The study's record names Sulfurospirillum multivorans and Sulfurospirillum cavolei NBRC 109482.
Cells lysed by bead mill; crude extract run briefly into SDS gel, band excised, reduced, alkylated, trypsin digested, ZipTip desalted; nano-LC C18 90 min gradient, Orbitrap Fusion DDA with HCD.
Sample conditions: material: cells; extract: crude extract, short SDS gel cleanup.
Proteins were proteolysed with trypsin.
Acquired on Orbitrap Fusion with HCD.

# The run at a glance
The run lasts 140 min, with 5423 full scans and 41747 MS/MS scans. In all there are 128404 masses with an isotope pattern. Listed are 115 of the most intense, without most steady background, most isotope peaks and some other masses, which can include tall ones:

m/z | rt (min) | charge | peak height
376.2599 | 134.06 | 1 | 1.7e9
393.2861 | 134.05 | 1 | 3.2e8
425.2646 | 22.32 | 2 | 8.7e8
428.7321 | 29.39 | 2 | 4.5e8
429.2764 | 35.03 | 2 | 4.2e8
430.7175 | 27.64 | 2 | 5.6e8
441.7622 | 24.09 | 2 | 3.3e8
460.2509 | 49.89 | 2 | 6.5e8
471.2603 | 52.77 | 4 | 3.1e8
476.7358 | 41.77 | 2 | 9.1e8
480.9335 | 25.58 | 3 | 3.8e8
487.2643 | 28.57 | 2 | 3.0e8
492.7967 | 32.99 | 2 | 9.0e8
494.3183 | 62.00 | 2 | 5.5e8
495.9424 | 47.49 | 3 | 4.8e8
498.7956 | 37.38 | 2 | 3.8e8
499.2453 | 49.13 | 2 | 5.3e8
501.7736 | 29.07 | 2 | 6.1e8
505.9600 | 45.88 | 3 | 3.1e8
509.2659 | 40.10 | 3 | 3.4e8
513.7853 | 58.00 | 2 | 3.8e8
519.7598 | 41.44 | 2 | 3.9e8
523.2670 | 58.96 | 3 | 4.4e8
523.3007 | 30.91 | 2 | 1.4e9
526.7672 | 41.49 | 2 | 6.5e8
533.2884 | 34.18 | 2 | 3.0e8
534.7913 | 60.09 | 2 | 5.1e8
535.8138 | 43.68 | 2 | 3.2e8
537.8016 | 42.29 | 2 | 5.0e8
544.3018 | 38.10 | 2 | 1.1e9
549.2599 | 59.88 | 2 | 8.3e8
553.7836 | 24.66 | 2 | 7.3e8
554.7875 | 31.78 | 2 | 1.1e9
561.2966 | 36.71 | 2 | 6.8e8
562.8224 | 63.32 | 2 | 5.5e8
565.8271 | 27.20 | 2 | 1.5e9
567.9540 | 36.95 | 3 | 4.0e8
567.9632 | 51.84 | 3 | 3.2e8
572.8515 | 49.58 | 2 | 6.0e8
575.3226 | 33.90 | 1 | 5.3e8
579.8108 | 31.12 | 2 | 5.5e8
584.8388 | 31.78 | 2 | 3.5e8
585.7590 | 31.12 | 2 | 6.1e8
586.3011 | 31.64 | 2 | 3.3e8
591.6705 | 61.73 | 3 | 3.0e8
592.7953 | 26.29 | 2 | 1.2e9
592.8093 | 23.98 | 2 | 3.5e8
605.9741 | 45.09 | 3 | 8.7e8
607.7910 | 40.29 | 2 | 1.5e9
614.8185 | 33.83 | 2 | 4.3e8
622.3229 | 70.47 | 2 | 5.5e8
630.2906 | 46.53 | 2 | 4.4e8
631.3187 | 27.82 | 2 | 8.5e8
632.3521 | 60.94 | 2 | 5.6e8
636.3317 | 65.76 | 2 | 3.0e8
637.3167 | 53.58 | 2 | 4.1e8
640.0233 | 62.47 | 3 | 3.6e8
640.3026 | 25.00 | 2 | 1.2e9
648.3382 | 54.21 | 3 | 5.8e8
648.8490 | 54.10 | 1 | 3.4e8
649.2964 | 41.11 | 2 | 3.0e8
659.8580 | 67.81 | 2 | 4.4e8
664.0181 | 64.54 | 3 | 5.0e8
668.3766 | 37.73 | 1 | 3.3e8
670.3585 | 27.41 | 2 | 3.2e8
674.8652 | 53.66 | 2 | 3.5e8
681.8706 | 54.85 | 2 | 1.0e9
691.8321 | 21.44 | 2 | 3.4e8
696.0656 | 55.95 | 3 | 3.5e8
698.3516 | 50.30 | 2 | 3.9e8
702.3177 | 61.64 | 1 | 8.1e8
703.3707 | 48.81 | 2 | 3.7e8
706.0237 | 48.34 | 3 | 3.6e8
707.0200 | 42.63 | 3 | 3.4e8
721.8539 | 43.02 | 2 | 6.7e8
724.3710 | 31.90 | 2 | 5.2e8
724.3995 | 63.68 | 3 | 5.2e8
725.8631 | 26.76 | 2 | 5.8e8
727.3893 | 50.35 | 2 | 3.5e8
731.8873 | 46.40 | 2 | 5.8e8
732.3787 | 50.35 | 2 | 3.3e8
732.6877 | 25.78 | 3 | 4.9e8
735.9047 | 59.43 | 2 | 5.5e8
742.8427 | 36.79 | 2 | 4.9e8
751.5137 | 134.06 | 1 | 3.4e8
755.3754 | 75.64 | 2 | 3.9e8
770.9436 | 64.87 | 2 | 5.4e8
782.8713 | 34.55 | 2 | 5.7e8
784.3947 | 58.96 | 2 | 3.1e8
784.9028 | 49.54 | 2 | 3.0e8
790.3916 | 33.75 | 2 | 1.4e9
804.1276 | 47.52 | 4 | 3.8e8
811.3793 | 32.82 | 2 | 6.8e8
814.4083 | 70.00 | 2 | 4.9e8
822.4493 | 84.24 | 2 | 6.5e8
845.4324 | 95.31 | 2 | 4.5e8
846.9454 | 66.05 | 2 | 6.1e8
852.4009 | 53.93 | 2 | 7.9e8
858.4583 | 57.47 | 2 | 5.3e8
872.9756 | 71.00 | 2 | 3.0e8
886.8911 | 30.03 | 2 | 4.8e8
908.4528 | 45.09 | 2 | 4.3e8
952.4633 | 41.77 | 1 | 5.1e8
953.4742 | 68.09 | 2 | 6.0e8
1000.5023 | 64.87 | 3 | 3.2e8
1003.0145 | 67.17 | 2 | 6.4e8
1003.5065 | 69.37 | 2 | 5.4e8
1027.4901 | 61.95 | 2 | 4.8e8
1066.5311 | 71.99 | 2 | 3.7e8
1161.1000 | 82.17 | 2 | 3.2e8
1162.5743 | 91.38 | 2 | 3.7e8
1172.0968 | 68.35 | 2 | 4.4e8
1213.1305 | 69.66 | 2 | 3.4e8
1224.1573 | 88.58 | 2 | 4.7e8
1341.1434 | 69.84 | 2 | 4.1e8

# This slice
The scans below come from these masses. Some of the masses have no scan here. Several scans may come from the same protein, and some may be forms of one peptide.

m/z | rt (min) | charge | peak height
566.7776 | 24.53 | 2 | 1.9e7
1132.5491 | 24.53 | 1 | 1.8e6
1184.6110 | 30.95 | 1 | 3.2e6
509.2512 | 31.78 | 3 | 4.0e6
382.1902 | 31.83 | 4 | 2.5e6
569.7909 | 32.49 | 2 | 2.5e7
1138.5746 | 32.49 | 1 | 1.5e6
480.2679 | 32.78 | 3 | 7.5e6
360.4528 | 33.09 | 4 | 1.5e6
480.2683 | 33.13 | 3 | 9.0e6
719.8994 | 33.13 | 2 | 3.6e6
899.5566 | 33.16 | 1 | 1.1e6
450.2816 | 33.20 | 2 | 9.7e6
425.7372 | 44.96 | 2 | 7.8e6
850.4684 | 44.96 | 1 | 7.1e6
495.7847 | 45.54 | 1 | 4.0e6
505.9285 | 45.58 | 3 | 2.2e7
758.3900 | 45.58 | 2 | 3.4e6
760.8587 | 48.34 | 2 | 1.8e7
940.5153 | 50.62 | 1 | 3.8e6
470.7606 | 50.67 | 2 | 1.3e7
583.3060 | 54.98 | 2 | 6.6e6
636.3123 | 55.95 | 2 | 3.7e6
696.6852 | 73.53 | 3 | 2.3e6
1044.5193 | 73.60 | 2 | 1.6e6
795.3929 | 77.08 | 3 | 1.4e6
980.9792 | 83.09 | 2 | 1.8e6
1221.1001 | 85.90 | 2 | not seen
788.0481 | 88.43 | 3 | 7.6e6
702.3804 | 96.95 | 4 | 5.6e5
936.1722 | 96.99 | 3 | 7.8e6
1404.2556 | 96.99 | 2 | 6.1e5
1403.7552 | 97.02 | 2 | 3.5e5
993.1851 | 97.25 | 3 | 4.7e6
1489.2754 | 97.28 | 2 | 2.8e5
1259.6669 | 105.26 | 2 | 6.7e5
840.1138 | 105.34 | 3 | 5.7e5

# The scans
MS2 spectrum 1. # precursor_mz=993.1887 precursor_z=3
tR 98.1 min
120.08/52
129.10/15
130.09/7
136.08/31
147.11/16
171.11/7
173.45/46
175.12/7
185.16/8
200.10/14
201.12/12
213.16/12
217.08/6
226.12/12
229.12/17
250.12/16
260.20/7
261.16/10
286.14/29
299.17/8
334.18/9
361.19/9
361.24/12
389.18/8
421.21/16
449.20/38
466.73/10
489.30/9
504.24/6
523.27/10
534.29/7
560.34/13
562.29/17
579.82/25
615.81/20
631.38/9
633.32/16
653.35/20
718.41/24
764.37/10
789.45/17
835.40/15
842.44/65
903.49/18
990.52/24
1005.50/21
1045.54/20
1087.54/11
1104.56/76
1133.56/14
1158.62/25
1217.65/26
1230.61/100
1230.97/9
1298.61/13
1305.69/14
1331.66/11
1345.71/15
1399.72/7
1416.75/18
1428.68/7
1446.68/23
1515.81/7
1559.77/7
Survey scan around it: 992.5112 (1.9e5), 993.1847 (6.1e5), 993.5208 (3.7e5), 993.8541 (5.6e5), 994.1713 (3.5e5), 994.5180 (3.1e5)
Hits:
* MAEKFDLPILFLIDTPGAYPGLAAEER (confidence 0.99)
What each peak is:
immonium F	120.08
immonium Y	136.08
int(GL)	171.11
y1	175.12
int(DL-CO)	201.12
int(DT)	217.08
int(PGA)	226.12
int(DL)	229.12
int(LF)	261.16
int(PGAY)	389.18
b8++	466.73
y4	504.24
b9++	523.27
b10++	579.82
y12++	615.81
b11++	653.35
b7	835.40
y8	842.44
y9	1005.50
b9	1045.54
y11	1133.56
b10	1158.62
y12	1230.61
b11	1305.69
y13	1331.66
y14-H2O	1428.68
y14	1446.68
y15	1559.77

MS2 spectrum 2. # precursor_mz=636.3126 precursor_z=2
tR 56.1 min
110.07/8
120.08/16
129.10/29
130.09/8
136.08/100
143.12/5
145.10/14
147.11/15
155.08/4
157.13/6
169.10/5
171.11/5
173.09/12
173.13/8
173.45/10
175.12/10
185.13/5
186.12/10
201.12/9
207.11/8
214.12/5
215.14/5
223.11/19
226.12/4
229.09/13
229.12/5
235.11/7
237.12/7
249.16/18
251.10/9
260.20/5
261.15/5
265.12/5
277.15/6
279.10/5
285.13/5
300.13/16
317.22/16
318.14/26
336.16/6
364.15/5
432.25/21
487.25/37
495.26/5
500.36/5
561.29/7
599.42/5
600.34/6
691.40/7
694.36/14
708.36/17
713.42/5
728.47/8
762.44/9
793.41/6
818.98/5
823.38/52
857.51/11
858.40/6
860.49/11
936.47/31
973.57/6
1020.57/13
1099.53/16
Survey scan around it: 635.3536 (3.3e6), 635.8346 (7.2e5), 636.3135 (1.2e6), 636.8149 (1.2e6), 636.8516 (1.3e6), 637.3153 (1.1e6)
Hits:
* ATYLDFEN[+0.9840]GIK (confidence 0.99)
What each peak is:
immonium F	120.08
y1-H2O	129.10
y1-NH3	130.09
immonium Y	136.08
int(GI-CO)	143.12
a2	145.10
y1	147.11
b2-H2O	155.08
int(GI)	171.11
b2	173.09
int(LD-CO)	201.12
int(LD)	229.12
int(TY-CO)	237.12
int(YL-CO)	249.16
y2	260.20
int(TY)	265.12
int(YL)	277.15
y3	317.22
b3-H2O	318.14
b3	336.16
y4	432.25
y5	561.29
y6	708.36
y7	823.38
y8	936.47
y9	1099.53

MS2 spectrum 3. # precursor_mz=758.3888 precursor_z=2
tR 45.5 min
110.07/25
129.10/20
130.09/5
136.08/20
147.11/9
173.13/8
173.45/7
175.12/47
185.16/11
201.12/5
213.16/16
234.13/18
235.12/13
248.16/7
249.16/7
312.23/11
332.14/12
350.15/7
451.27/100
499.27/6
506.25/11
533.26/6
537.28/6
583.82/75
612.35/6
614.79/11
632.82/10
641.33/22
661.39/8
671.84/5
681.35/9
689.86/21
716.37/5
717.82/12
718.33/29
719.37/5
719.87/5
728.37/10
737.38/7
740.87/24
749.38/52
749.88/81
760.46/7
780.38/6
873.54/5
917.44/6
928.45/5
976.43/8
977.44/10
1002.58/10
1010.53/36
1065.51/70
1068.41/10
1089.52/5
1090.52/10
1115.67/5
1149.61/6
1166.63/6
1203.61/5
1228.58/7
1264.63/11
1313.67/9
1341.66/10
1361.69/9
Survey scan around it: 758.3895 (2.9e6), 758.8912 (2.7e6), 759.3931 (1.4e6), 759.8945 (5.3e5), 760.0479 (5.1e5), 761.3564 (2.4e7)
Hits:
* HPDRPYALDYIR (confidence 0.99)
What each peak is:
immonium H	110.07
immonium Y	136.08
y1	175.12
b2	235.12
b3-H2O	332.14
b3	350.15
y3	451.27
b4	506.25
b9++	533.26
y9++	583.82
b10++	614.79
y10-NH3++	632.82
y10++	641.33
y11-NH3++	681.35
y11++	689.86
precursor-H2O++	749.38
precursor-NH3++	749.88
y8	1010.53
b9	1065.51
y9-NH3	1149.61
y9	1166.63
b10	1228.58
y10-NH3	1264.63
a11	1313.67
b11	1341.66
y11-NH3	1361.69
Likely also present: IGETIEIVGIKDTK (2+), giving y1 147.11, y2 248.16, y6 661.39, y7 760.46, y8 873.54, y9 1002.58, y10 1115.67

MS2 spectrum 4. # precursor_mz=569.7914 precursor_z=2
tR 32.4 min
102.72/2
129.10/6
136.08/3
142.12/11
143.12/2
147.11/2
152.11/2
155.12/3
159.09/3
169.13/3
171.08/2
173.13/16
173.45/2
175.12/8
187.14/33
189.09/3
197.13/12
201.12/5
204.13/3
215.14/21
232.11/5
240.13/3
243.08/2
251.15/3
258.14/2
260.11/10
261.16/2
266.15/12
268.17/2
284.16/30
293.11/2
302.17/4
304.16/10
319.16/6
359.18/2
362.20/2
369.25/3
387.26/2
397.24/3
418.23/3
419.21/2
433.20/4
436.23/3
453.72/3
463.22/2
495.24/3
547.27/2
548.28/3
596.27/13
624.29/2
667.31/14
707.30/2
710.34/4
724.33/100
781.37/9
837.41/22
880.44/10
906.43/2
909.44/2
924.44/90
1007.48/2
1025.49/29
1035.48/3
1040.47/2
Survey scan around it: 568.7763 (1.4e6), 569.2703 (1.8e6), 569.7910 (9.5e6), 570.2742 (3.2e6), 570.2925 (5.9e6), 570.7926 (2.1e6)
Hits:
* ITSIGAYEER (confidence 0.99)
What each peak is:
immonium Y	136.08
int(TS-H2O)	171.08
int(SI-CO)	173.13
y1	175.12
a2	187.14
int(TS)	189.09
b2-H2O	197.13
int(SI)	201.12
b2	215.14
int(SIG-H2O)	240.13
int(SIG)	258.14
b3-H2O	284.16
int(YE)	293.11
b3	302.17
y2	304.16
b4-H2O	397.24
y7++	419.21
y3	433.20
y8-H2O++	453.72
y4	596.27
y5	667.31
y6-NH3	707.30
y6	724.33
y7	837.41
y8-H2O	906.43
y8	924.44
y9-H2O	1007.48
y9	1025.49

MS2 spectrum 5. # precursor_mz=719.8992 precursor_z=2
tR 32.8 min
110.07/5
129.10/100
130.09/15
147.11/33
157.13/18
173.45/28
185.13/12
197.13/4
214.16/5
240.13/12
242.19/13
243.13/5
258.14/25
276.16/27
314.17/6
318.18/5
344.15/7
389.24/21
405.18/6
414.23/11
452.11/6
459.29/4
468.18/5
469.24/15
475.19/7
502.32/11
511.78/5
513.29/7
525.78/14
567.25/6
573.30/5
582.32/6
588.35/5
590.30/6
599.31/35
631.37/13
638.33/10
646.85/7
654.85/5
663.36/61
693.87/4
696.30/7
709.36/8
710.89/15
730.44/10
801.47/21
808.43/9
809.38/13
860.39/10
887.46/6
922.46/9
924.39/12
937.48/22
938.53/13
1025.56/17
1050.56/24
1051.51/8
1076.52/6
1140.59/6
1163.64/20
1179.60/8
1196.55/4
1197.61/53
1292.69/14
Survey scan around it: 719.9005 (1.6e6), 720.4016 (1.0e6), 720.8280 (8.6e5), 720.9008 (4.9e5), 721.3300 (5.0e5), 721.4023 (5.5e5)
Hits:
* IKGDSHAVEILEK (confidence 0.99)
What each peak is:
immonium H	110.07
y1-H2O	129.10
y1-NH3	130.09
y1	147.11
b2	242.19
int(EI)	243.13
y2-H2O	258.14
y2	276.16
y3	389.24
b4	414.23
b9++	469.24
y4	502.32
y9++	513.29
b10++	525.78
b11++	582.32
y11-H2O++	590.30
y11++	599.31
y5	631.37
b6	638.33
b12++	646.85
y12++	663.36
b7	709.36
precursor-H2O++	710.89
y6	730.44
y7	801.47
b8	808.43
b9	937.48
y8	938.53
y9	1025.56
b10	1050.56
y10	1140.59
b11	1163.64
y11-H2O	1179.60
y11	1197.61
b12	1292.69

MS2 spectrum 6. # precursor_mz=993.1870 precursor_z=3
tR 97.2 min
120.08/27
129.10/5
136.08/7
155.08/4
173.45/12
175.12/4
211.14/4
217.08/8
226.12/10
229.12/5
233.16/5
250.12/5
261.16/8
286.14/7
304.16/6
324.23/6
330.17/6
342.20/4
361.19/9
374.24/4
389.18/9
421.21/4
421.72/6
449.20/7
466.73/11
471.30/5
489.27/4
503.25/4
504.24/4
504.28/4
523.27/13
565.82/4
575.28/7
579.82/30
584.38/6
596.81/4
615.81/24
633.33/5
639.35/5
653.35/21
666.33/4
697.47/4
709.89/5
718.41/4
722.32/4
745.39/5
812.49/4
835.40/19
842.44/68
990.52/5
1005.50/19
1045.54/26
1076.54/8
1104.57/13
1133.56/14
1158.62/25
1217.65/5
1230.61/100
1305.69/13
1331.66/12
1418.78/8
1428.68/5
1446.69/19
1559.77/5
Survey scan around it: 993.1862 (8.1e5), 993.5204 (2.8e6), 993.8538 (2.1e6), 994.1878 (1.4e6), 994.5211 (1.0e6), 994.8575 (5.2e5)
Same precursor as scan 1. Shared peaks include scan 1's y8, y9, y11, y12, y12++, y13, y14 and y15.
Hits:
* MAEKFDLPILFLIDTPGAYPGLAAEER (confidence 0.99)
What each peak is:
immonium F	120.08
immonium Y	136.08
int(PG)	155.08
y1	175.12
int(LP)	211.14
int(DT)	217.08
int(PGA)	226.12
int(DL)	229.12
int(LF-CO)	233.16
int(LF)	261.16
y2	304.16
int(LPI)	324.23
int(IDT)	330.17
int(LID)	342.20
int(ILF)	374.24
int(PGAY)	389.18
y8++	421.72
b8++	466.73
int(PILF)	471.30
int(FLID)	489.27
y9++	503.25
y4	504.24
int(KFDL)	504.28
b9++	523.27
y5	575.28
b10++	579.82
int(PILFL)	584.38
y12++	615.81
b11++	653.35
y13++	666.33
int(PILFLI)	697.47
b12++	709.89
b6	722.32
y7	745.39
b7	835.40
y8	842.44
y9	1005.50
b9	1045.54
y10	1076.54
y11	1133.56
b10	1158.62
y12	1230.61
b11	1305.69
y13	1331.66
b12	1418.78
y14-H2O	1428.68
y14	1446.69
y15	1559.77

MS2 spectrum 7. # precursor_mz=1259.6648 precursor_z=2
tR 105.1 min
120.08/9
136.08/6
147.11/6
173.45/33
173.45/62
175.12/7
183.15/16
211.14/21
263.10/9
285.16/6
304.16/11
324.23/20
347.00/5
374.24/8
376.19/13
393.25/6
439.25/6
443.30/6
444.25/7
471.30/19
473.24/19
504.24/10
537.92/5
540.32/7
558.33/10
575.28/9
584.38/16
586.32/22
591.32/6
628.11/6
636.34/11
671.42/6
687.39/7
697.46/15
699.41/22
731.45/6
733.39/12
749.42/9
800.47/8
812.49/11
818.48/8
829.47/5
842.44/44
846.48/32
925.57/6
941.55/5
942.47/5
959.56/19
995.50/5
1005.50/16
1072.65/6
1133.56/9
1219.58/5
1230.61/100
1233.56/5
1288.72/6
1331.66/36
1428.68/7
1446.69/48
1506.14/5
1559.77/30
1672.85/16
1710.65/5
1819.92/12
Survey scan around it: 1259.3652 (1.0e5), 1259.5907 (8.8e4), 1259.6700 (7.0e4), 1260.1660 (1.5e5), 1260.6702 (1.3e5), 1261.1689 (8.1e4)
Against scan 6, this peptide measures about 459.22 Da lighter. Recurring here: that scan's y5, y8, y9, y11, y12, y13, y14 and y15. Moved by the same mass: that scan's b6 to 263.10 (b2 here), b7 to 376.19 (b3 here), b9 to 586.32 (b5 here), b10 to 699.41 (b6 here), b11 to 846.48 (b7 here).
Hits:
* FDLPILFLIDTPGAYPGLAAEER (confidence 0.99)
What each peak is:
immonium F	120.08
immonium Y	136.08
y1	175.12
int(LP-CO)	183.15
int(LP)	211.14
b2	263.10
y2	304.16
int(LPI)	324.23
int(ILF)	374.24
b3	376.19
int(DLPI)	439.25
int(PILF)	471.30
b4	473.24
y4	504.24
a5	558.33
y5	575.28
int(PILFL)	584.38
b5	586.32
a6	671.42
int(PILFLI)	697.46
b6	699.41
a7	818.48
y8	842.44
b7	846.48
b8-H2O	941.55
b8	959.56
y9	1005.50
b9	1072.65
y11	1133.56
y12	1230.61
b11	1288.72
y13	1331.66
y14-H2O	1428.68
y14	1446.69
y15	1559.77
y16	1672.85
y17	1819.92

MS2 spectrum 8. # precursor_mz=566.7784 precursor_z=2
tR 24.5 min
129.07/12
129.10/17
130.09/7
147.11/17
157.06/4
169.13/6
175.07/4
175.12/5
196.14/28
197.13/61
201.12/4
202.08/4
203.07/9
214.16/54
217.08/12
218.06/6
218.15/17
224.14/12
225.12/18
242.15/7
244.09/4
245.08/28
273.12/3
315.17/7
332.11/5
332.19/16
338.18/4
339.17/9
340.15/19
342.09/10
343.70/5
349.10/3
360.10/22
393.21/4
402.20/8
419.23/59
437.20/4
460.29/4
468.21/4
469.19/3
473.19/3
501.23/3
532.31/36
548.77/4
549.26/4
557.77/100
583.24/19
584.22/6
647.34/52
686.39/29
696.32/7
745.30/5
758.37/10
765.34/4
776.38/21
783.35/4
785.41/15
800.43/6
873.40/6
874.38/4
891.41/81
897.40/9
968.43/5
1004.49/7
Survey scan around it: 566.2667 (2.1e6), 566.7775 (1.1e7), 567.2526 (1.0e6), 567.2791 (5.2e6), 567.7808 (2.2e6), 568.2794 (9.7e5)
Hits:
* QIDEDISNAK (confidence 0.99)
What each peak is:
y1-H2O	129.10
y1-NH3	130.09
y1	147.11
y2-NH3	201.12
int(SN)	202.08
a2	214.16
int(DE-CO)	217.08
y2	218.15
b2-H2O	224.14
b2-NH3	225.12
b2	242.15
int(DE)	245.08
int(SNA)	273.12
y3-NH3	315.17
y3	332.19
b3-H2O	339.17
b3-NH3	340.15
int(DED-H2O)	342.09
int(DED)	360.10
y4-NH3	402.20
y4	419.23
y8-H2O++	437.20
b4-H2O	468.21
b4-NH3	469.19
int(IDED)	473.19
y5	532.31
precursor-H2O++	557.77
b5-H2O	583.24
b5-NH3	584.22
y6	647.34
b6-H2O	696.32
y7-H2O	758.37
y7	776.38
b7-H2O	783.35
y8-H2O	873.40
y8-NH3	874.38
y8	891.41
b8-H2O	897.40
b9-H2O	968.43
y9	1004.49

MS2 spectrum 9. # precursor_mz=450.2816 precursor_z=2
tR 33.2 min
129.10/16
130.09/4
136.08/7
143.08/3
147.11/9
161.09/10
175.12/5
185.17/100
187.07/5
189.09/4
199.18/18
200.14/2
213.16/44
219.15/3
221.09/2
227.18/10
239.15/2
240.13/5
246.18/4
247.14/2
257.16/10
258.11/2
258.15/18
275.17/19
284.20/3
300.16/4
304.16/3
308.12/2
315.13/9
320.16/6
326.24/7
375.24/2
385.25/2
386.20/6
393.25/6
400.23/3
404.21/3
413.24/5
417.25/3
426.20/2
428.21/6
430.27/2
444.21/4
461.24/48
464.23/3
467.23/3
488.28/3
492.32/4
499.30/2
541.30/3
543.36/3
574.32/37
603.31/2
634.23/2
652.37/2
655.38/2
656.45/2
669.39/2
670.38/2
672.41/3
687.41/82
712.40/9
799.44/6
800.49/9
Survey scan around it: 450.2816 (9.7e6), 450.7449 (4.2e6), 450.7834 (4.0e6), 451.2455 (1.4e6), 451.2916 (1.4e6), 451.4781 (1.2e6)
Hits:
* VILIGEQK (confidence 0.99)
What each peak is:
y1-H2O	129.10
y1-NH3	130.09
y1	147.11
a2	185.17
int(GE)	187.07
int(IL-CO)	199.18
b2	213.16
int(IL)	227.18
y2-H2O	257.16
int(EQ)	258.11
y2-NH3	258.15
y2	275.17
int(LIG)	284.20
int(IGE)	300.16
int(GEQ)	315.13
b3	326.24
y3-H2O	386.20
y3	404.21
int(LIGE)	413.24
int(IGEQ)	428.21
y4-NH3	444.21
y4	461.24
y5	574.32
y6-H2O	669.39
y6-NH3	670.38
y6	687.41
y7	800.49
Likely also present: TSGYVFVK (2+), giving b2 189.09, y2 246.18, y3 393.25, y4 492.32, y5 655.38, y6 712.40, y7 799.44

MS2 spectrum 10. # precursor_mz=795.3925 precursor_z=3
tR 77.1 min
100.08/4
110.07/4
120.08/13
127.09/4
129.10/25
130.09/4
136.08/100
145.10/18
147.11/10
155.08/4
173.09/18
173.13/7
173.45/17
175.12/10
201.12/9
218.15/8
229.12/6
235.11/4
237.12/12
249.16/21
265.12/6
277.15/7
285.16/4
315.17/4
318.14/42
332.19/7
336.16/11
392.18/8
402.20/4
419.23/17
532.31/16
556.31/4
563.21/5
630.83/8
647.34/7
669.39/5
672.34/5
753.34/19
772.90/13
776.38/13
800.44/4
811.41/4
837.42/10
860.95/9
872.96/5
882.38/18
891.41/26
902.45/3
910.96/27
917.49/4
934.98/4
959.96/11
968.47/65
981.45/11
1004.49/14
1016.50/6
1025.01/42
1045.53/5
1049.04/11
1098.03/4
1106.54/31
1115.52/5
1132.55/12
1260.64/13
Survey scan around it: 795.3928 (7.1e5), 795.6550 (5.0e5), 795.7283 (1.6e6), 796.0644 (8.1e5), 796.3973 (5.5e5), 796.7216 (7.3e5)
Against scan 8, the neutral mass is about 1251.61 Da heavier. Shared peaks include scan 8's y2, y3, y4, y5, y6, y7, y8 and y9.
Hits:
* ATYLDFENGIKQIDEDISNAK (confidence 0.99)
What each peak is:
immonium F	120.08
y1-H2O	129.10
y1-NH3	130.09
immonium Y	136.08
a2	145.10
y1	147.11
b2-H2O	155.08
b2	173.09
y2-NH3	201.12
y2	218.15
int(LD)	229.12
int(TY-CO)	237.12
int(YL-CO)	249.16
int(TY)	265.12
int(YL)	277.15
int(NGI)	285.16
y3-NH3	315.17
b3-H2O	318.14
y3	332.19
b3	336.16
int(YLD)	392.18
y4-NH3	402.20
y4	419.23
y5	532.31
y11++	630.83
y6	647.34
y14++	772.90
y7	776.38
y15++	837.42
y8	891.41
y16-NH3++	902.45
y16++	910.96
y17-NH3++	959.96
y17++	968.47
y9	1004.49
y18-NH3++	1016.50
y18++	1025.01
y19-NH3++	1098.03
y19++	1106.54
y10-NH3	1115.52
y10	1132.55
y11	1260.64

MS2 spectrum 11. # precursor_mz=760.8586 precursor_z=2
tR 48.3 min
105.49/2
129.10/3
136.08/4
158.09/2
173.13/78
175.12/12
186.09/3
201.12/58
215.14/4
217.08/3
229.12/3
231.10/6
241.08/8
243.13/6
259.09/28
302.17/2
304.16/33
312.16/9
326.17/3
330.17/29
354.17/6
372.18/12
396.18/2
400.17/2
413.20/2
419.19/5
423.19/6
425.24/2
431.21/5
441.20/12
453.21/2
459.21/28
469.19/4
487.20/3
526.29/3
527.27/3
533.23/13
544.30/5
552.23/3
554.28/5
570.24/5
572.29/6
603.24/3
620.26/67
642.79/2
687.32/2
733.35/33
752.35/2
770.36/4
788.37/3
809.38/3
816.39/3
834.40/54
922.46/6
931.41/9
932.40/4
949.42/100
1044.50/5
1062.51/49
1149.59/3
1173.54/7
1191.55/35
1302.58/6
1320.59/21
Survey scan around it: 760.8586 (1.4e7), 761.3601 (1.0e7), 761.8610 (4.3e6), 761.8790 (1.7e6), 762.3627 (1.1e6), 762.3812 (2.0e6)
Hits:
* SLEELDTLSNDER (confidence 0.99)
What each peak is:
y1-NH3	158.09
a2	173.13
y1	175.12
b2	201.12
int(TL)	215.14
int(DT)	217.08
int(LD)	229.12
int(EE-CO)	231.10
int(EE-H2O)	241.08
int(LE)	243.13
int(EE)	259.09
a3	302.17
y2	304.16
b3-H2O	312.16
b3	330.17
int(LEE-H2O)	354.17
int(LEE)	372.18
y3	419.19
a4	431.21
b4-H2O	441.20
b4	459.21
int(EELD)	487.20
y4	533.23
a5	544.30
b5-H2O	554.28
b5	572.29
y5-NH3	603.24
y5	620.26
b6	687.32
y6	733.35
precursor-NH3++	752.35
b7-H2O	770.36
b7	788.37
y7-H2O	816.39
y7	834.40
y8-H2O	931.41
y8-NH3	932.40
y8	949.42
y9-H2O	1044.50
y9	1062.51
y10-H2O	1173.54
y10	1191.55
y11-H2O	1302.58
y11	1320.59
Likely also present: NANANIIQIDYDR (2+), giving b2 186.09, y3 453.21, y6 809.38, y7 922.46, y9 1149.59

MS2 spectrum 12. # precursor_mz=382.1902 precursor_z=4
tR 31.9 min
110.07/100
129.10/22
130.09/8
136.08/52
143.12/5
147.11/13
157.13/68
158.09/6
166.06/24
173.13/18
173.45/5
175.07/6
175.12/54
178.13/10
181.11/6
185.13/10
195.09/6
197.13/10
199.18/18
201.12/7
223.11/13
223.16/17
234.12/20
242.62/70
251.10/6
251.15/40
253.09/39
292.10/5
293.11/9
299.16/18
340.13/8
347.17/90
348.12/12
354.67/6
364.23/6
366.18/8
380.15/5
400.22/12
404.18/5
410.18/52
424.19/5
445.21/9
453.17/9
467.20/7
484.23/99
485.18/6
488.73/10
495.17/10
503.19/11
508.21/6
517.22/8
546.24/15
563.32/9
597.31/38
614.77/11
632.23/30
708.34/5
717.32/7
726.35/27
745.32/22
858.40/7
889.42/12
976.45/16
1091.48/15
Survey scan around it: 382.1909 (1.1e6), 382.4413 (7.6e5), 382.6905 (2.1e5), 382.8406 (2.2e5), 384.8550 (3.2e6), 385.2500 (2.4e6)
Hits:
* ALLHDSYEIHGDR (confidence 0.99)
What each peak is:
immonium H	110.07
immonium Y	136.08
a2	157.13
y1-NH3	158.09
y1	175.12
b2	185.13
int(HG)	195.09
int(SY-CO)	223.11
int(LH-CO)	223.16
y4++	242.62
int(SY)	251.10
int(LH)	251.15
int(HD)	253.09
int(YE)	293.11
y5++	299.16
int(HDS)	340.13
y3	347.17
y6-H2O++	354.67
int(LLH)	364.23
int(LHD)	366.18
int(SYE)	380.15
y10+++	410.18
y7++	445.21
y4-NH3	467.20
y4	484.23
y8++	488.73
int(DSYE)	495.17
int(HDSY)	503.19
y9++	546.24
y5	597.31
y10++	614.77
y6-H2O	708.34
y6	726.35
y7	889.42
y8	976.45
y9	1091.48

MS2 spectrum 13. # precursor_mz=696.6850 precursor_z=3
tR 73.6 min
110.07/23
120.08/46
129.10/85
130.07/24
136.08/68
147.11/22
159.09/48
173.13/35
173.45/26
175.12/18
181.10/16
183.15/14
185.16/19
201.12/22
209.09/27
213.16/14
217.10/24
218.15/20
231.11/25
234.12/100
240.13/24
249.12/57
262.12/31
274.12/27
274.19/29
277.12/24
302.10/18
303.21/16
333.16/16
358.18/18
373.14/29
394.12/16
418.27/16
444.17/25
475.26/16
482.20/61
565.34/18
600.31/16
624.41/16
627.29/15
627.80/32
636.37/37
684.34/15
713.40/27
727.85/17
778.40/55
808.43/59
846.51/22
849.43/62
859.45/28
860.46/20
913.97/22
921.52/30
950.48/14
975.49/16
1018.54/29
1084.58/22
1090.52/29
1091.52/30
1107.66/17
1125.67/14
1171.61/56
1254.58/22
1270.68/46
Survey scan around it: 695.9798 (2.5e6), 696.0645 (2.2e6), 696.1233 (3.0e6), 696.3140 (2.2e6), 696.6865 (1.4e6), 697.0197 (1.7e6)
Hits:
* NFADDAAIVSYIGYIGDRK (confidence 0.99)
What each peak is:
immonium F	120.08
y1-H2O	129.10
immonium Y	136.08
y1	147.11
a2	234.12
b2	262.12
int(ADD)	302.10
y2	303.21
b3	333.16
int(ADDA)	373.14
y4	475.26
y7	808.43
y17++	913.97
y8	921.52
y9	1084.58
y10	1171.61
y11	1270.68
Likely also present: EFVLEKPTNLSFGHYATPIAFSLAK (4+), giving y2 218.15, b2 277.12, y4 418.27, y5 565.34, y6 636.37, y8 846.51

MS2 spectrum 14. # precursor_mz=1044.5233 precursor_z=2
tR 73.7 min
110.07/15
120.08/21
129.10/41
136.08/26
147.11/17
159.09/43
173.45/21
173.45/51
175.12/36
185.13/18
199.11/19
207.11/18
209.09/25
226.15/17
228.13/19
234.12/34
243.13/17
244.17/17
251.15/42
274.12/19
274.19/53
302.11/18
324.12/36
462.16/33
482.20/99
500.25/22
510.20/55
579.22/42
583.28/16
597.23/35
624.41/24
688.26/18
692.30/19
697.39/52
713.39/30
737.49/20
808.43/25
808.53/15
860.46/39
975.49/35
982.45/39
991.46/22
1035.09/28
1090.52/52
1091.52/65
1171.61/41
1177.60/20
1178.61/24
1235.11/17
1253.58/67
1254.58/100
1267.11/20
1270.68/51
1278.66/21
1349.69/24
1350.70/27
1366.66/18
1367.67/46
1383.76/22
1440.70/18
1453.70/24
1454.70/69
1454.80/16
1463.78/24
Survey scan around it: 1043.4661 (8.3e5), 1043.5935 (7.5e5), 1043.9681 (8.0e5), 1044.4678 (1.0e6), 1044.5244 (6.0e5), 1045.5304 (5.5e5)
The same neutral mass as scan 13, in a different charge state and at about the same time. Recurring here: scan 13's y1, y7, y10 and y11.
Hits:
* NFADDAAIVSYIGYIGDRK (confidence 0.90)
What each peak is:
immonium F	120.08
y1-H2O	129.10
immonium Y	136.08
y1	147.11
a2	234.12
b7-NH3	688.26
y7	808.43
y10	1171.61
y11	1270.68
y12	1383.76
y13	1454.80

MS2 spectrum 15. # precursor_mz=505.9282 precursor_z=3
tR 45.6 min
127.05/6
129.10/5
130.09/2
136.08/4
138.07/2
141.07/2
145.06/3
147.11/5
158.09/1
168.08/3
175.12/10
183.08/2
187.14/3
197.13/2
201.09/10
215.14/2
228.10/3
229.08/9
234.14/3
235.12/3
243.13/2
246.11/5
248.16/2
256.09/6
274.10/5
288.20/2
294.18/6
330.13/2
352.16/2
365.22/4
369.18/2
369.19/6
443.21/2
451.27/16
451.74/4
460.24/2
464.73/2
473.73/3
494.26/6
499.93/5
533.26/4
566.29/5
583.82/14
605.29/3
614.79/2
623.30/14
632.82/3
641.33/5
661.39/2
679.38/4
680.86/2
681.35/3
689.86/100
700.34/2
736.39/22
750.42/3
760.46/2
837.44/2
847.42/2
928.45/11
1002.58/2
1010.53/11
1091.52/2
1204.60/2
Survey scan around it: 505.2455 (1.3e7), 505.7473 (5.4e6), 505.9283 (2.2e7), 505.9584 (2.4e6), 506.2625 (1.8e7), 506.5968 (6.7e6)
Same neutral mass as scan 3, at another charge and at about the same time. Recurring here: that scan's b9++, b10++, y1, y3, y8, y9++, y10++ and y11++.
Hits:
* HPDRPYALDYIR (confidence 0.99)
What each peak is:
immonium Y	136.08
y1-NH3	158.09
y1	175.12
b2	235.12
y2	288.20
int(PDR)	369.19
y3	451.27
y11+++	460.24
precursor-H2O+++	499.93
b9++	533.26
y4	566.29
y9++	583.82
b10++	614.79
y10-NH3++	632.82
y10++	641.33
y5	679.38
y11-H2O++	680.86
y11-NH3++	681.35
y11++	689.86
int(PDRPYA)	700.34
y6	750.42
y8	1010.53

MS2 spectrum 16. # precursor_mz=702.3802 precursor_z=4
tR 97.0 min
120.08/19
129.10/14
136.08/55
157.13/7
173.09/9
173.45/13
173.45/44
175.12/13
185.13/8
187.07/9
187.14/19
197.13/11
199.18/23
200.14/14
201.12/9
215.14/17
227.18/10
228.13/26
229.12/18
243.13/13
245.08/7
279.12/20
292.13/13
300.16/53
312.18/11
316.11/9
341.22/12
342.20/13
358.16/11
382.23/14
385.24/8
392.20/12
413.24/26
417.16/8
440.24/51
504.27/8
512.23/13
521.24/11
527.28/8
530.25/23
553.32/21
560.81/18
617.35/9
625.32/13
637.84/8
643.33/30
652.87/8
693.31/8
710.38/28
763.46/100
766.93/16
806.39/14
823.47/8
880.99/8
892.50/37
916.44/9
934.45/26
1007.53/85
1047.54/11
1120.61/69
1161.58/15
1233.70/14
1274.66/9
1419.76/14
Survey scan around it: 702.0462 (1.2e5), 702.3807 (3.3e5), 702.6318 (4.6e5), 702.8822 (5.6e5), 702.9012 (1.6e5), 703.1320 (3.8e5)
Hits:
* ITAEDLYQLNLIDAIIDEPLIGAHR (confidence 0.99)
What each peak is:
immonium Y	136.08
int(AI-CO)	157.13
int(TA)	173.09
y1	175.12
int(AI)	185.13
int(DA)	187.07
a2	187.14
b2-H2O	197.13
int(LI-CO)	199.18
int(LN-CO)	200.14
int(DL-CO)	201.12
b2	215.14
int(LI)	227.18
int(LN)	228.13
int(DL)	229.12
int(ED)	245.08
int(YQ)	292.13
int(IDA)	300.16
y2	312.18
int(AED)	316.11
int(LNL)	341.22
int(LID)	342.20
int(EDL)	358.16
y7++	382.23
int(LIDA)	413.24
int(TAED)	417.16
y4	440.24
y9++	504.27
b5-H2O	512.23
b5	530.25
y5	553.32
y10++	560.81
y11++	617.35
b6-H2O	625.32
b6	643.33
y12++	652.87
y13++	710.38
y7	763.46
y14++	766.93
b7	806.39
y15++	823.47
y8	892.50
b8-H2O	916.44
b8	934.45
y9	1007.53
b9	1047.54
y10	1120.61
b10	1161.58
y11	1233.70
b11	1274.66
y13	1419.76

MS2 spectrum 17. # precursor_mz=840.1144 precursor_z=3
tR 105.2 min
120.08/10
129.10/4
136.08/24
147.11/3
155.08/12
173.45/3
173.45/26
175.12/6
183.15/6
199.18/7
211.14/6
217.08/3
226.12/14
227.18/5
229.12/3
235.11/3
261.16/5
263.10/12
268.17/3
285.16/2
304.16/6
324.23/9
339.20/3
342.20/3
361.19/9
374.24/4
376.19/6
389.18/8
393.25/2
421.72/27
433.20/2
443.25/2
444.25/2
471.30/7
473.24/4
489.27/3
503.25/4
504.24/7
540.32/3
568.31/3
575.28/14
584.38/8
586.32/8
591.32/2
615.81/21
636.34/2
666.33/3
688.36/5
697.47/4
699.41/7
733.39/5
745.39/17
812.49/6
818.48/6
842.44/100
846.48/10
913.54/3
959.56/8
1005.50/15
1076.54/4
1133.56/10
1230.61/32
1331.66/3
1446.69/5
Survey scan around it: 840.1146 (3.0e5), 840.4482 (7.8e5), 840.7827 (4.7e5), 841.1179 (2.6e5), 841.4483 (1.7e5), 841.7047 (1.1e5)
Same neutral mass as scan 7, in a different charge state and at about the same time. Shared peaks include scan 7's y4, y5, y8, y9, y11, y12, y13 and y14.
Hits:
* FDLPILFLIDTPGAYPGLAAEER (confidence 0.99)
What each peak is:
immonium F	120.08
immonium Y	136.08
int(PG)	155.08
y1	175.12
int(LP-CO)	183.15
int(IL-CO)	199.18
int(LP)	211.14
int(DT)	217.08
int(PGA)	226.12
int(IL)	227.18
int(DL)	229.12
a2	235.11
int(LF)	261.16
b2	263.10
int(PGL)	268.17
y2	304.16
int(LPI)	324.23
int(PGLA)	339.20
int(LID)	342.20
int(ILF)	374.24
b3	376.19
int(PGAY)	389.18
y8++	421.72
y3	433.20
int(LIDT)	443.25
int(PILF)	471.30
b4	473.24
int(FLID)	489.27
y9++	503.25
y4	504.24
b5-H2O	568.31
y5	575.28
int(PILFL)	584.38
b5	586.32
y12++	615.81
y13++	666.33
y6	688.36
int(PILFLI)	697.47
b6	699.41
y7	745.39
a7	818.48
y8	842.44
b7	846.48
b8	959.56
y9	1005.50
y10	1076.54
y11	1133.56
y12	1230.61
y13	1331.66
y14	1446.69

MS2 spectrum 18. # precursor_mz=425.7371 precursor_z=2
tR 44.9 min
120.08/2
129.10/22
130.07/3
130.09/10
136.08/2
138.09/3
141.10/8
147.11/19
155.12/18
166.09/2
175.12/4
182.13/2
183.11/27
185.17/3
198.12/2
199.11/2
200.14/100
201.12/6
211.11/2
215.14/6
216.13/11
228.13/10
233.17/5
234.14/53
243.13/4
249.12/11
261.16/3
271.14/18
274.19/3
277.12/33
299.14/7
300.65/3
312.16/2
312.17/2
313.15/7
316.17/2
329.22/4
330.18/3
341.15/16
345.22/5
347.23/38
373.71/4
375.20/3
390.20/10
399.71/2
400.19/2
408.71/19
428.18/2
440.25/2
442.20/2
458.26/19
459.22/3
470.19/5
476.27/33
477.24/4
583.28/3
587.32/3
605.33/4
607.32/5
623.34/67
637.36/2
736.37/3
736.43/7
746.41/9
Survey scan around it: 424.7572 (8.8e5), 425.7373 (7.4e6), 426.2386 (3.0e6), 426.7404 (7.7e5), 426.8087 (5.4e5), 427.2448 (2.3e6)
Hits:
* NLFELSK (confidence 0.99)
What each peak is:
immonium F	120.08
y1-H2O	129.10
y1-NH3	130.09
y1	147.11
int(LS-H2O)	183.11
a2	200.14
int(LS)	201.12
b2-NH3	211.11
y2-H2O	216.13
b2	228.13
int(LF-CO)	233.17
y2	234.14
int(FE-CO)	249.12
int(LF)	261.16
int(FE)	277.12
y5++	312.17
y3-H2O	329.22
y3	347.23
b3	375.20
y4-H2O	458.26
y4	476.27
int(FELS)	477.24
y5-H2O	605.33
y5	623.34
y6	736.43
Likely also present: IEFDIGR (2+), giving y1 175.12, b2 243.13, y3 345.22, b3 390.20, y5 607.32, y6 736.37

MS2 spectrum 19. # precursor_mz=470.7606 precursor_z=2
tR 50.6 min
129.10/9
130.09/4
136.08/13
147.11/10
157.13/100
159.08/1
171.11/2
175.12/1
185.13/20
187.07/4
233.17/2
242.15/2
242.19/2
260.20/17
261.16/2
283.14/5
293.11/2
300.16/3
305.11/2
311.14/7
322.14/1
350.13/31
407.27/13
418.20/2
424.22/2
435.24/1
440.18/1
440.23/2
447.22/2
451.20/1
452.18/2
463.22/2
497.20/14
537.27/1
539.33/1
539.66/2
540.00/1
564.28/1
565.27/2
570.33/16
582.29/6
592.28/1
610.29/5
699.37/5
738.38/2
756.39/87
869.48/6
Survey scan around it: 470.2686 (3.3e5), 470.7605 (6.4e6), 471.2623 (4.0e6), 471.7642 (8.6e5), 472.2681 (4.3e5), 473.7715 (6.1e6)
Hits:
* ALGEYFLK (confidence 0.99)
What each peak is:
y1-H2O	129.10
y1-NH3	130.09
immonium Y	136.08
y1	147.11
a2	157.13
int(GE-CO)	159.08
int(LG)	171.11
b2	185.13
int(GE)	187.07
int(FL-CO)	233.17
b3	242.15
y2-H2O	242.19
y2	260.20
int(FL)	261.16
int(YF-CO)	283.14
int(EY)	293.11
int(LGE)	300.16
int(YF)	311.14
int(GEY)	350.13
y3	407.27
int(YFL)	424.22
y7++	435.24
int(EYF)	440.18
int(LGEY)	463.22
int(GEYF)	497.20
y4	570.33
y5	699.37
y6-H2O	738.38
y6	756.39
y7	869.48

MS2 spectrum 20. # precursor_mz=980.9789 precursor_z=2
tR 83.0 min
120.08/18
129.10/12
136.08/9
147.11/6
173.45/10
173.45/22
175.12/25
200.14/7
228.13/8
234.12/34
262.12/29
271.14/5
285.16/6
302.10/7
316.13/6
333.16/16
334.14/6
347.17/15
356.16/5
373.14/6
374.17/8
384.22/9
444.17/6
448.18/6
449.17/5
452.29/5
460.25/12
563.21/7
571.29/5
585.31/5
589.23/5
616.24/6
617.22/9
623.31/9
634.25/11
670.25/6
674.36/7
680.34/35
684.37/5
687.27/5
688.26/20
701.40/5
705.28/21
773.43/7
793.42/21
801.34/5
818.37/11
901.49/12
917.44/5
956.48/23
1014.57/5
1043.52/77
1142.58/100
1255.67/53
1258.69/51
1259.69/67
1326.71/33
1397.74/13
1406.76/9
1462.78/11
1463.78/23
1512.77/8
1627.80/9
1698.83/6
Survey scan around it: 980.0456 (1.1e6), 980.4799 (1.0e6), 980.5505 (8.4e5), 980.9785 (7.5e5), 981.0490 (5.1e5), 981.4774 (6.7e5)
Hits:
* NFADDAAIVSYIGYIGDR selected as M+1 (confidence 0.99)
What each peak is:
immonium F	120.08
immonium Y	136.08
y1	175.12
a2	234.12
b2	262.12
int(ADD)	302.10
b3-NH3	316.13
b3	333.16
int(FAD)	334.14
y3	347.17
int(ADDA)	373.14
b4	448.18
int(FADD)	449.17
y4	460.25
b5	563.21
b6-H2O	616.24
b6-NH3	617.22
y5	623.31
b6	634.25
y6	680.34
b7-H2O	687.27
b7-NH3	688.26
b7	705.28
y7	793.42
b8-NH3	801.34
b8	818.37
b9	917.44
y8	956.48
y9	1043.52
y10	1142.58
y11	1255.67
y12	1326.71
y13	1397.74
y14	1512.77
y15	1627.80
y16	1698.83

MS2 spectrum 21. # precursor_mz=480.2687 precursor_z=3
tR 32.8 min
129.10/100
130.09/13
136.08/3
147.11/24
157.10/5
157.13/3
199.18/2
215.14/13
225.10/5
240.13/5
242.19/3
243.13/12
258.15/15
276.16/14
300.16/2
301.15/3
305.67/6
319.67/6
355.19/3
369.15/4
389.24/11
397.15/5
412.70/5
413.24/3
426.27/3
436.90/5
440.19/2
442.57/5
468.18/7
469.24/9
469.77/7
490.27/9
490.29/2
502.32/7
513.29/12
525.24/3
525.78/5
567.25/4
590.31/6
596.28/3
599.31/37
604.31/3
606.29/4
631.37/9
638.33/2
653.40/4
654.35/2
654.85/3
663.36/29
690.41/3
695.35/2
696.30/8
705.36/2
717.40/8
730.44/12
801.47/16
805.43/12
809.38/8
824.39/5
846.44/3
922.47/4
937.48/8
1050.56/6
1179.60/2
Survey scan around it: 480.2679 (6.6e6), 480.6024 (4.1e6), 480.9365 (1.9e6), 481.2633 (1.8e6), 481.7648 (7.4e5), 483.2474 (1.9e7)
The same neutral mass as scan 5, at another charge and at about the same time. Shared peaks include scan 5's y3, y4, y5, y6, y7, y9++, y11++ and y12++.
Hits:
* IKGDSHAVEILEK (confidence 0.99)
What each peak is:
y1-H2O	129.10
y1-NH3	130.09
y1	147.11
int(EI-CO)	215.14
int(SH)	225.10
b2	242.19
int(EI)	243.13
y2-H2O	258.15
y2	276.16
int(AVE)	300.16
int(KGD)	301.15
b6++	319.67
b7++	355.19
y3	389.24
int(GDSH)	397.15
int(AVEI)	413.24
y12+++	442.57
b9++	469.24
y8++	469.77
y4	502.32
y9++	513.29
b10++	525.78
y11-H2O++	590.31
y11++	599.31
y5	631.37
b6	638.33
y12-H2O++	654.35
y12-NH3++	654.85
y12++	663.36
y6	730.44
y7	801.47
b9	937.48
b10	1050.56
y11-H2O	1179.60

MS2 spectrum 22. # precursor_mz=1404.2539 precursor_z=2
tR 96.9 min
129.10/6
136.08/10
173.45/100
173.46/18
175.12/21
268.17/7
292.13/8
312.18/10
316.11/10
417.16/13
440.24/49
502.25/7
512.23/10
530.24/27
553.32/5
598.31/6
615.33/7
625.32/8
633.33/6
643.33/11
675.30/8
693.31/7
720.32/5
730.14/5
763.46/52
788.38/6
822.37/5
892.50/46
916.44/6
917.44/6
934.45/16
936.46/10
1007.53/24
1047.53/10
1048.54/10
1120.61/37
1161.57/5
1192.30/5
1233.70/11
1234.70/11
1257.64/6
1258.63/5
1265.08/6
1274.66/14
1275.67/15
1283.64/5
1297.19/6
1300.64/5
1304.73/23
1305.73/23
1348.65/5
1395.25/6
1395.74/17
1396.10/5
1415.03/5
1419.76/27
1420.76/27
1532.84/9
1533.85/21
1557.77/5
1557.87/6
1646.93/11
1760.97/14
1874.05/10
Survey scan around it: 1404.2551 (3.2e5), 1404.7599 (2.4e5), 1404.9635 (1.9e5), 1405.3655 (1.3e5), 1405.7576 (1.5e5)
Hits:
* ITAEDLYQLNLIDAIIDEPLIGAHR selected as M+1 (confidence 0.35)
What each peak is:
immonium Y	136.08
y1	175.12
b3-H2O	268.17
int(YQ)	292.13
y2	312.18
int(AED)	316.11
int(TAED)	417.16
y4	440.24
a5	502.25
b5-H2O	512.23
b5	530.24
y5	553.32
a6	615.33
b6-H2O	625.32
b6	643.33
y7	763.46
b7-H2O	788.38
y8	892.50
b8-H2O	916.44
b8-H2O isotope	917.44
b8	934.45
y9	1007.53
b9	1047.53
b9 isotope	1048.54
y10	1120.61
b10	1161.57
y11	1233.70
y11 isotope	1234.70
b11-NH3	1257.64
b11	1274.66
b11 isotope	1275.67
y12	1304.73
y12 isotope	1305.73
precursor-NH3++	1395.25
precursor-NH3++ isotope	1395.74
y13	1419.76
y13 isotope	1420.76
y14	1532.84
y14 isotope	1533.85

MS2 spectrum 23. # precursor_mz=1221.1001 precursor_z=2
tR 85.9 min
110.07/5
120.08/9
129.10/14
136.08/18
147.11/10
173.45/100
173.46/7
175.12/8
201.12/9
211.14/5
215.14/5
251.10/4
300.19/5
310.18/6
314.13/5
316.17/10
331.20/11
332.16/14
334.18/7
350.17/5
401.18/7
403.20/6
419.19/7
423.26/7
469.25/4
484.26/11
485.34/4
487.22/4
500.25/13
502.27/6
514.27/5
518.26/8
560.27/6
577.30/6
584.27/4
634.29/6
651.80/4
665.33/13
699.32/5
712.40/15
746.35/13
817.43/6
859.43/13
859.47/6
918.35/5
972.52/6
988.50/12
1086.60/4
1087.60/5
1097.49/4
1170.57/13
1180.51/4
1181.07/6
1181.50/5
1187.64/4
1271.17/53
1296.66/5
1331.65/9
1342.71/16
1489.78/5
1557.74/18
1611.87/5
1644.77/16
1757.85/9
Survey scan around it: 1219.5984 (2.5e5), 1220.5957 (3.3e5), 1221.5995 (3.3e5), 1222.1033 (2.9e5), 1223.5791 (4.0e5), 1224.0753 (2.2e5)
Hits:
* YSVFSVISPEGC[+57.0215]AAILWNDPSK selected as M+1 (confidence 0.99)
What each peak is:
immonium F	120.08
y1-H2O	129.10
immonium Y	136.08
y1	147.11
b2	251.10
int(SVI)	300.19
int(SPE)	314.13
int(SVF-H2O)	316.17
y3	331.20
b3-H2O	332.16
int(SVF)	334.18
b3	350.17
y5	560.27
b5	584.27
b6-H2O	665.33
y6	746.35
y7	859.43
y8	972.52
y12	1331.65
y14	1557.74
y15	1644.77
y16	1757.85

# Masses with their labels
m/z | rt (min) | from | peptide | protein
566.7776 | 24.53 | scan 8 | QIDEDISNAK | accA
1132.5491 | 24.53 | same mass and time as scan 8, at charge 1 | QIDEDISNAK | accA
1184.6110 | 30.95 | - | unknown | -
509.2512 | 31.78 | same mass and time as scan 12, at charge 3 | ALLHDSYEIHGDR | accA
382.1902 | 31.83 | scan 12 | ALLHDSYEIHGDR | accA
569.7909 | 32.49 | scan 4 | ITSIGAYEER | accA
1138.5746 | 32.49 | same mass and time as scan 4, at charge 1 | ITSIGAYEER | accA
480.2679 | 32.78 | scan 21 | IKGDSHAVEILEK | accA
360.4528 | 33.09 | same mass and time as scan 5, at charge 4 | IKGDSHAVEILEK | accA
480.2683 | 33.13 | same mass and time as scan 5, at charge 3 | IKGDSHAVEILEK | accA
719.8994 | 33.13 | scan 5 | IKGDSHAVEILEK | accA
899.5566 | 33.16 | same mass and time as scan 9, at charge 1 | VILIGEQK | accA
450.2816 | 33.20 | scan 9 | VILIGEQK | accA
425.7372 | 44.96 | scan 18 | NLFELSK | accA
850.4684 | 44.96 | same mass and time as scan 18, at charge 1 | NLFELSK | accA
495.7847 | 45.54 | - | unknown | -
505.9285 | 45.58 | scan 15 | HPDRPYALDYIR | accA
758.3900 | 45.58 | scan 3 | HPDRPYALDYIR | accA
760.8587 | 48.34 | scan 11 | SLEELDTLSNDER | accA
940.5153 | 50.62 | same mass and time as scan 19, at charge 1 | ALGEYFLK | accA
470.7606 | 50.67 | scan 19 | ALGEYFLK | accA
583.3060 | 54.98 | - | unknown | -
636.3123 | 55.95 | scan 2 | ATYLDFEN[+0.9840]GIK | accA
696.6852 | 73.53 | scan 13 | NFADDAAIVSYIGYIGDRK | accA
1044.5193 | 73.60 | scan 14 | NFADDAAIVSYIGYIGDRK | accA
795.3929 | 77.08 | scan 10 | ATYLDFENGIKQIDEDISNAK | accA
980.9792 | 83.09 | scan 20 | NFADDAAIVSYIGYIGDR selected as M+1 | accA
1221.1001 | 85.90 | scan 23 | YSVFSVISPEGC[+57.0215]AAILWNDPSK selected as M+1 | accA
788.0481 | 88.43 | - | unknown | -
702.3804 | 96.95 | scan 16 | ITAEDLYQLNLIDAIIDEPLIGAHR | accA
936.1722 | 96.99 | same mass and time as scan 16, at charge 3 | ITAEDLYQLNLIDAIIDEPLIGAHR | accA
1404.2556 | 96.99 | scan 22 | ITAEDLYQLNLIDAIIDEPLIGAHR selected as M+1 (only a guess) | accA, if the peptide is right
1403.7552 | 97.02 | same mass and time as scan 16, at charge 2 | ITAEDLYQLNLIDAIIDEPLIGAHR | accA
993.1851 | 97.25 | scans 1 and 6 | MAEKFDLPILFLIDTPGAYPGLAAEER | accA
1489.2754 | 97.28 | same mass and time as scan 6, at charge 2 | MAEKFDLPILFLIDTPGAYPGLAAEER | accA
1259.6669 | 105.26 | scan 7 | FDLPILFLIDTPGAYPGLAAEER | accA
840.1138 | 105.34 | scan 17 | FDLPILFLIDTPGAYPGLAAEER | accA

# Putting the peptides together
- Scans 1, 2, 3, 4, 5, 6, 7, 8, 9, 10, 11, 12, 13, 14, 15, 16, 17, 18, 19, 20, 21 and 23: 17 peptides of Acetyl-coenzyme A carboxylase carboxyl transferase subunit alpha (accA, A0AA86E0I0). These scans cover residues 2-35, 59-110, 139-165, 174-180, 212-233, 243-267, 275-295 and 303-312 of its 312 residues. Scan 22 may belong here too.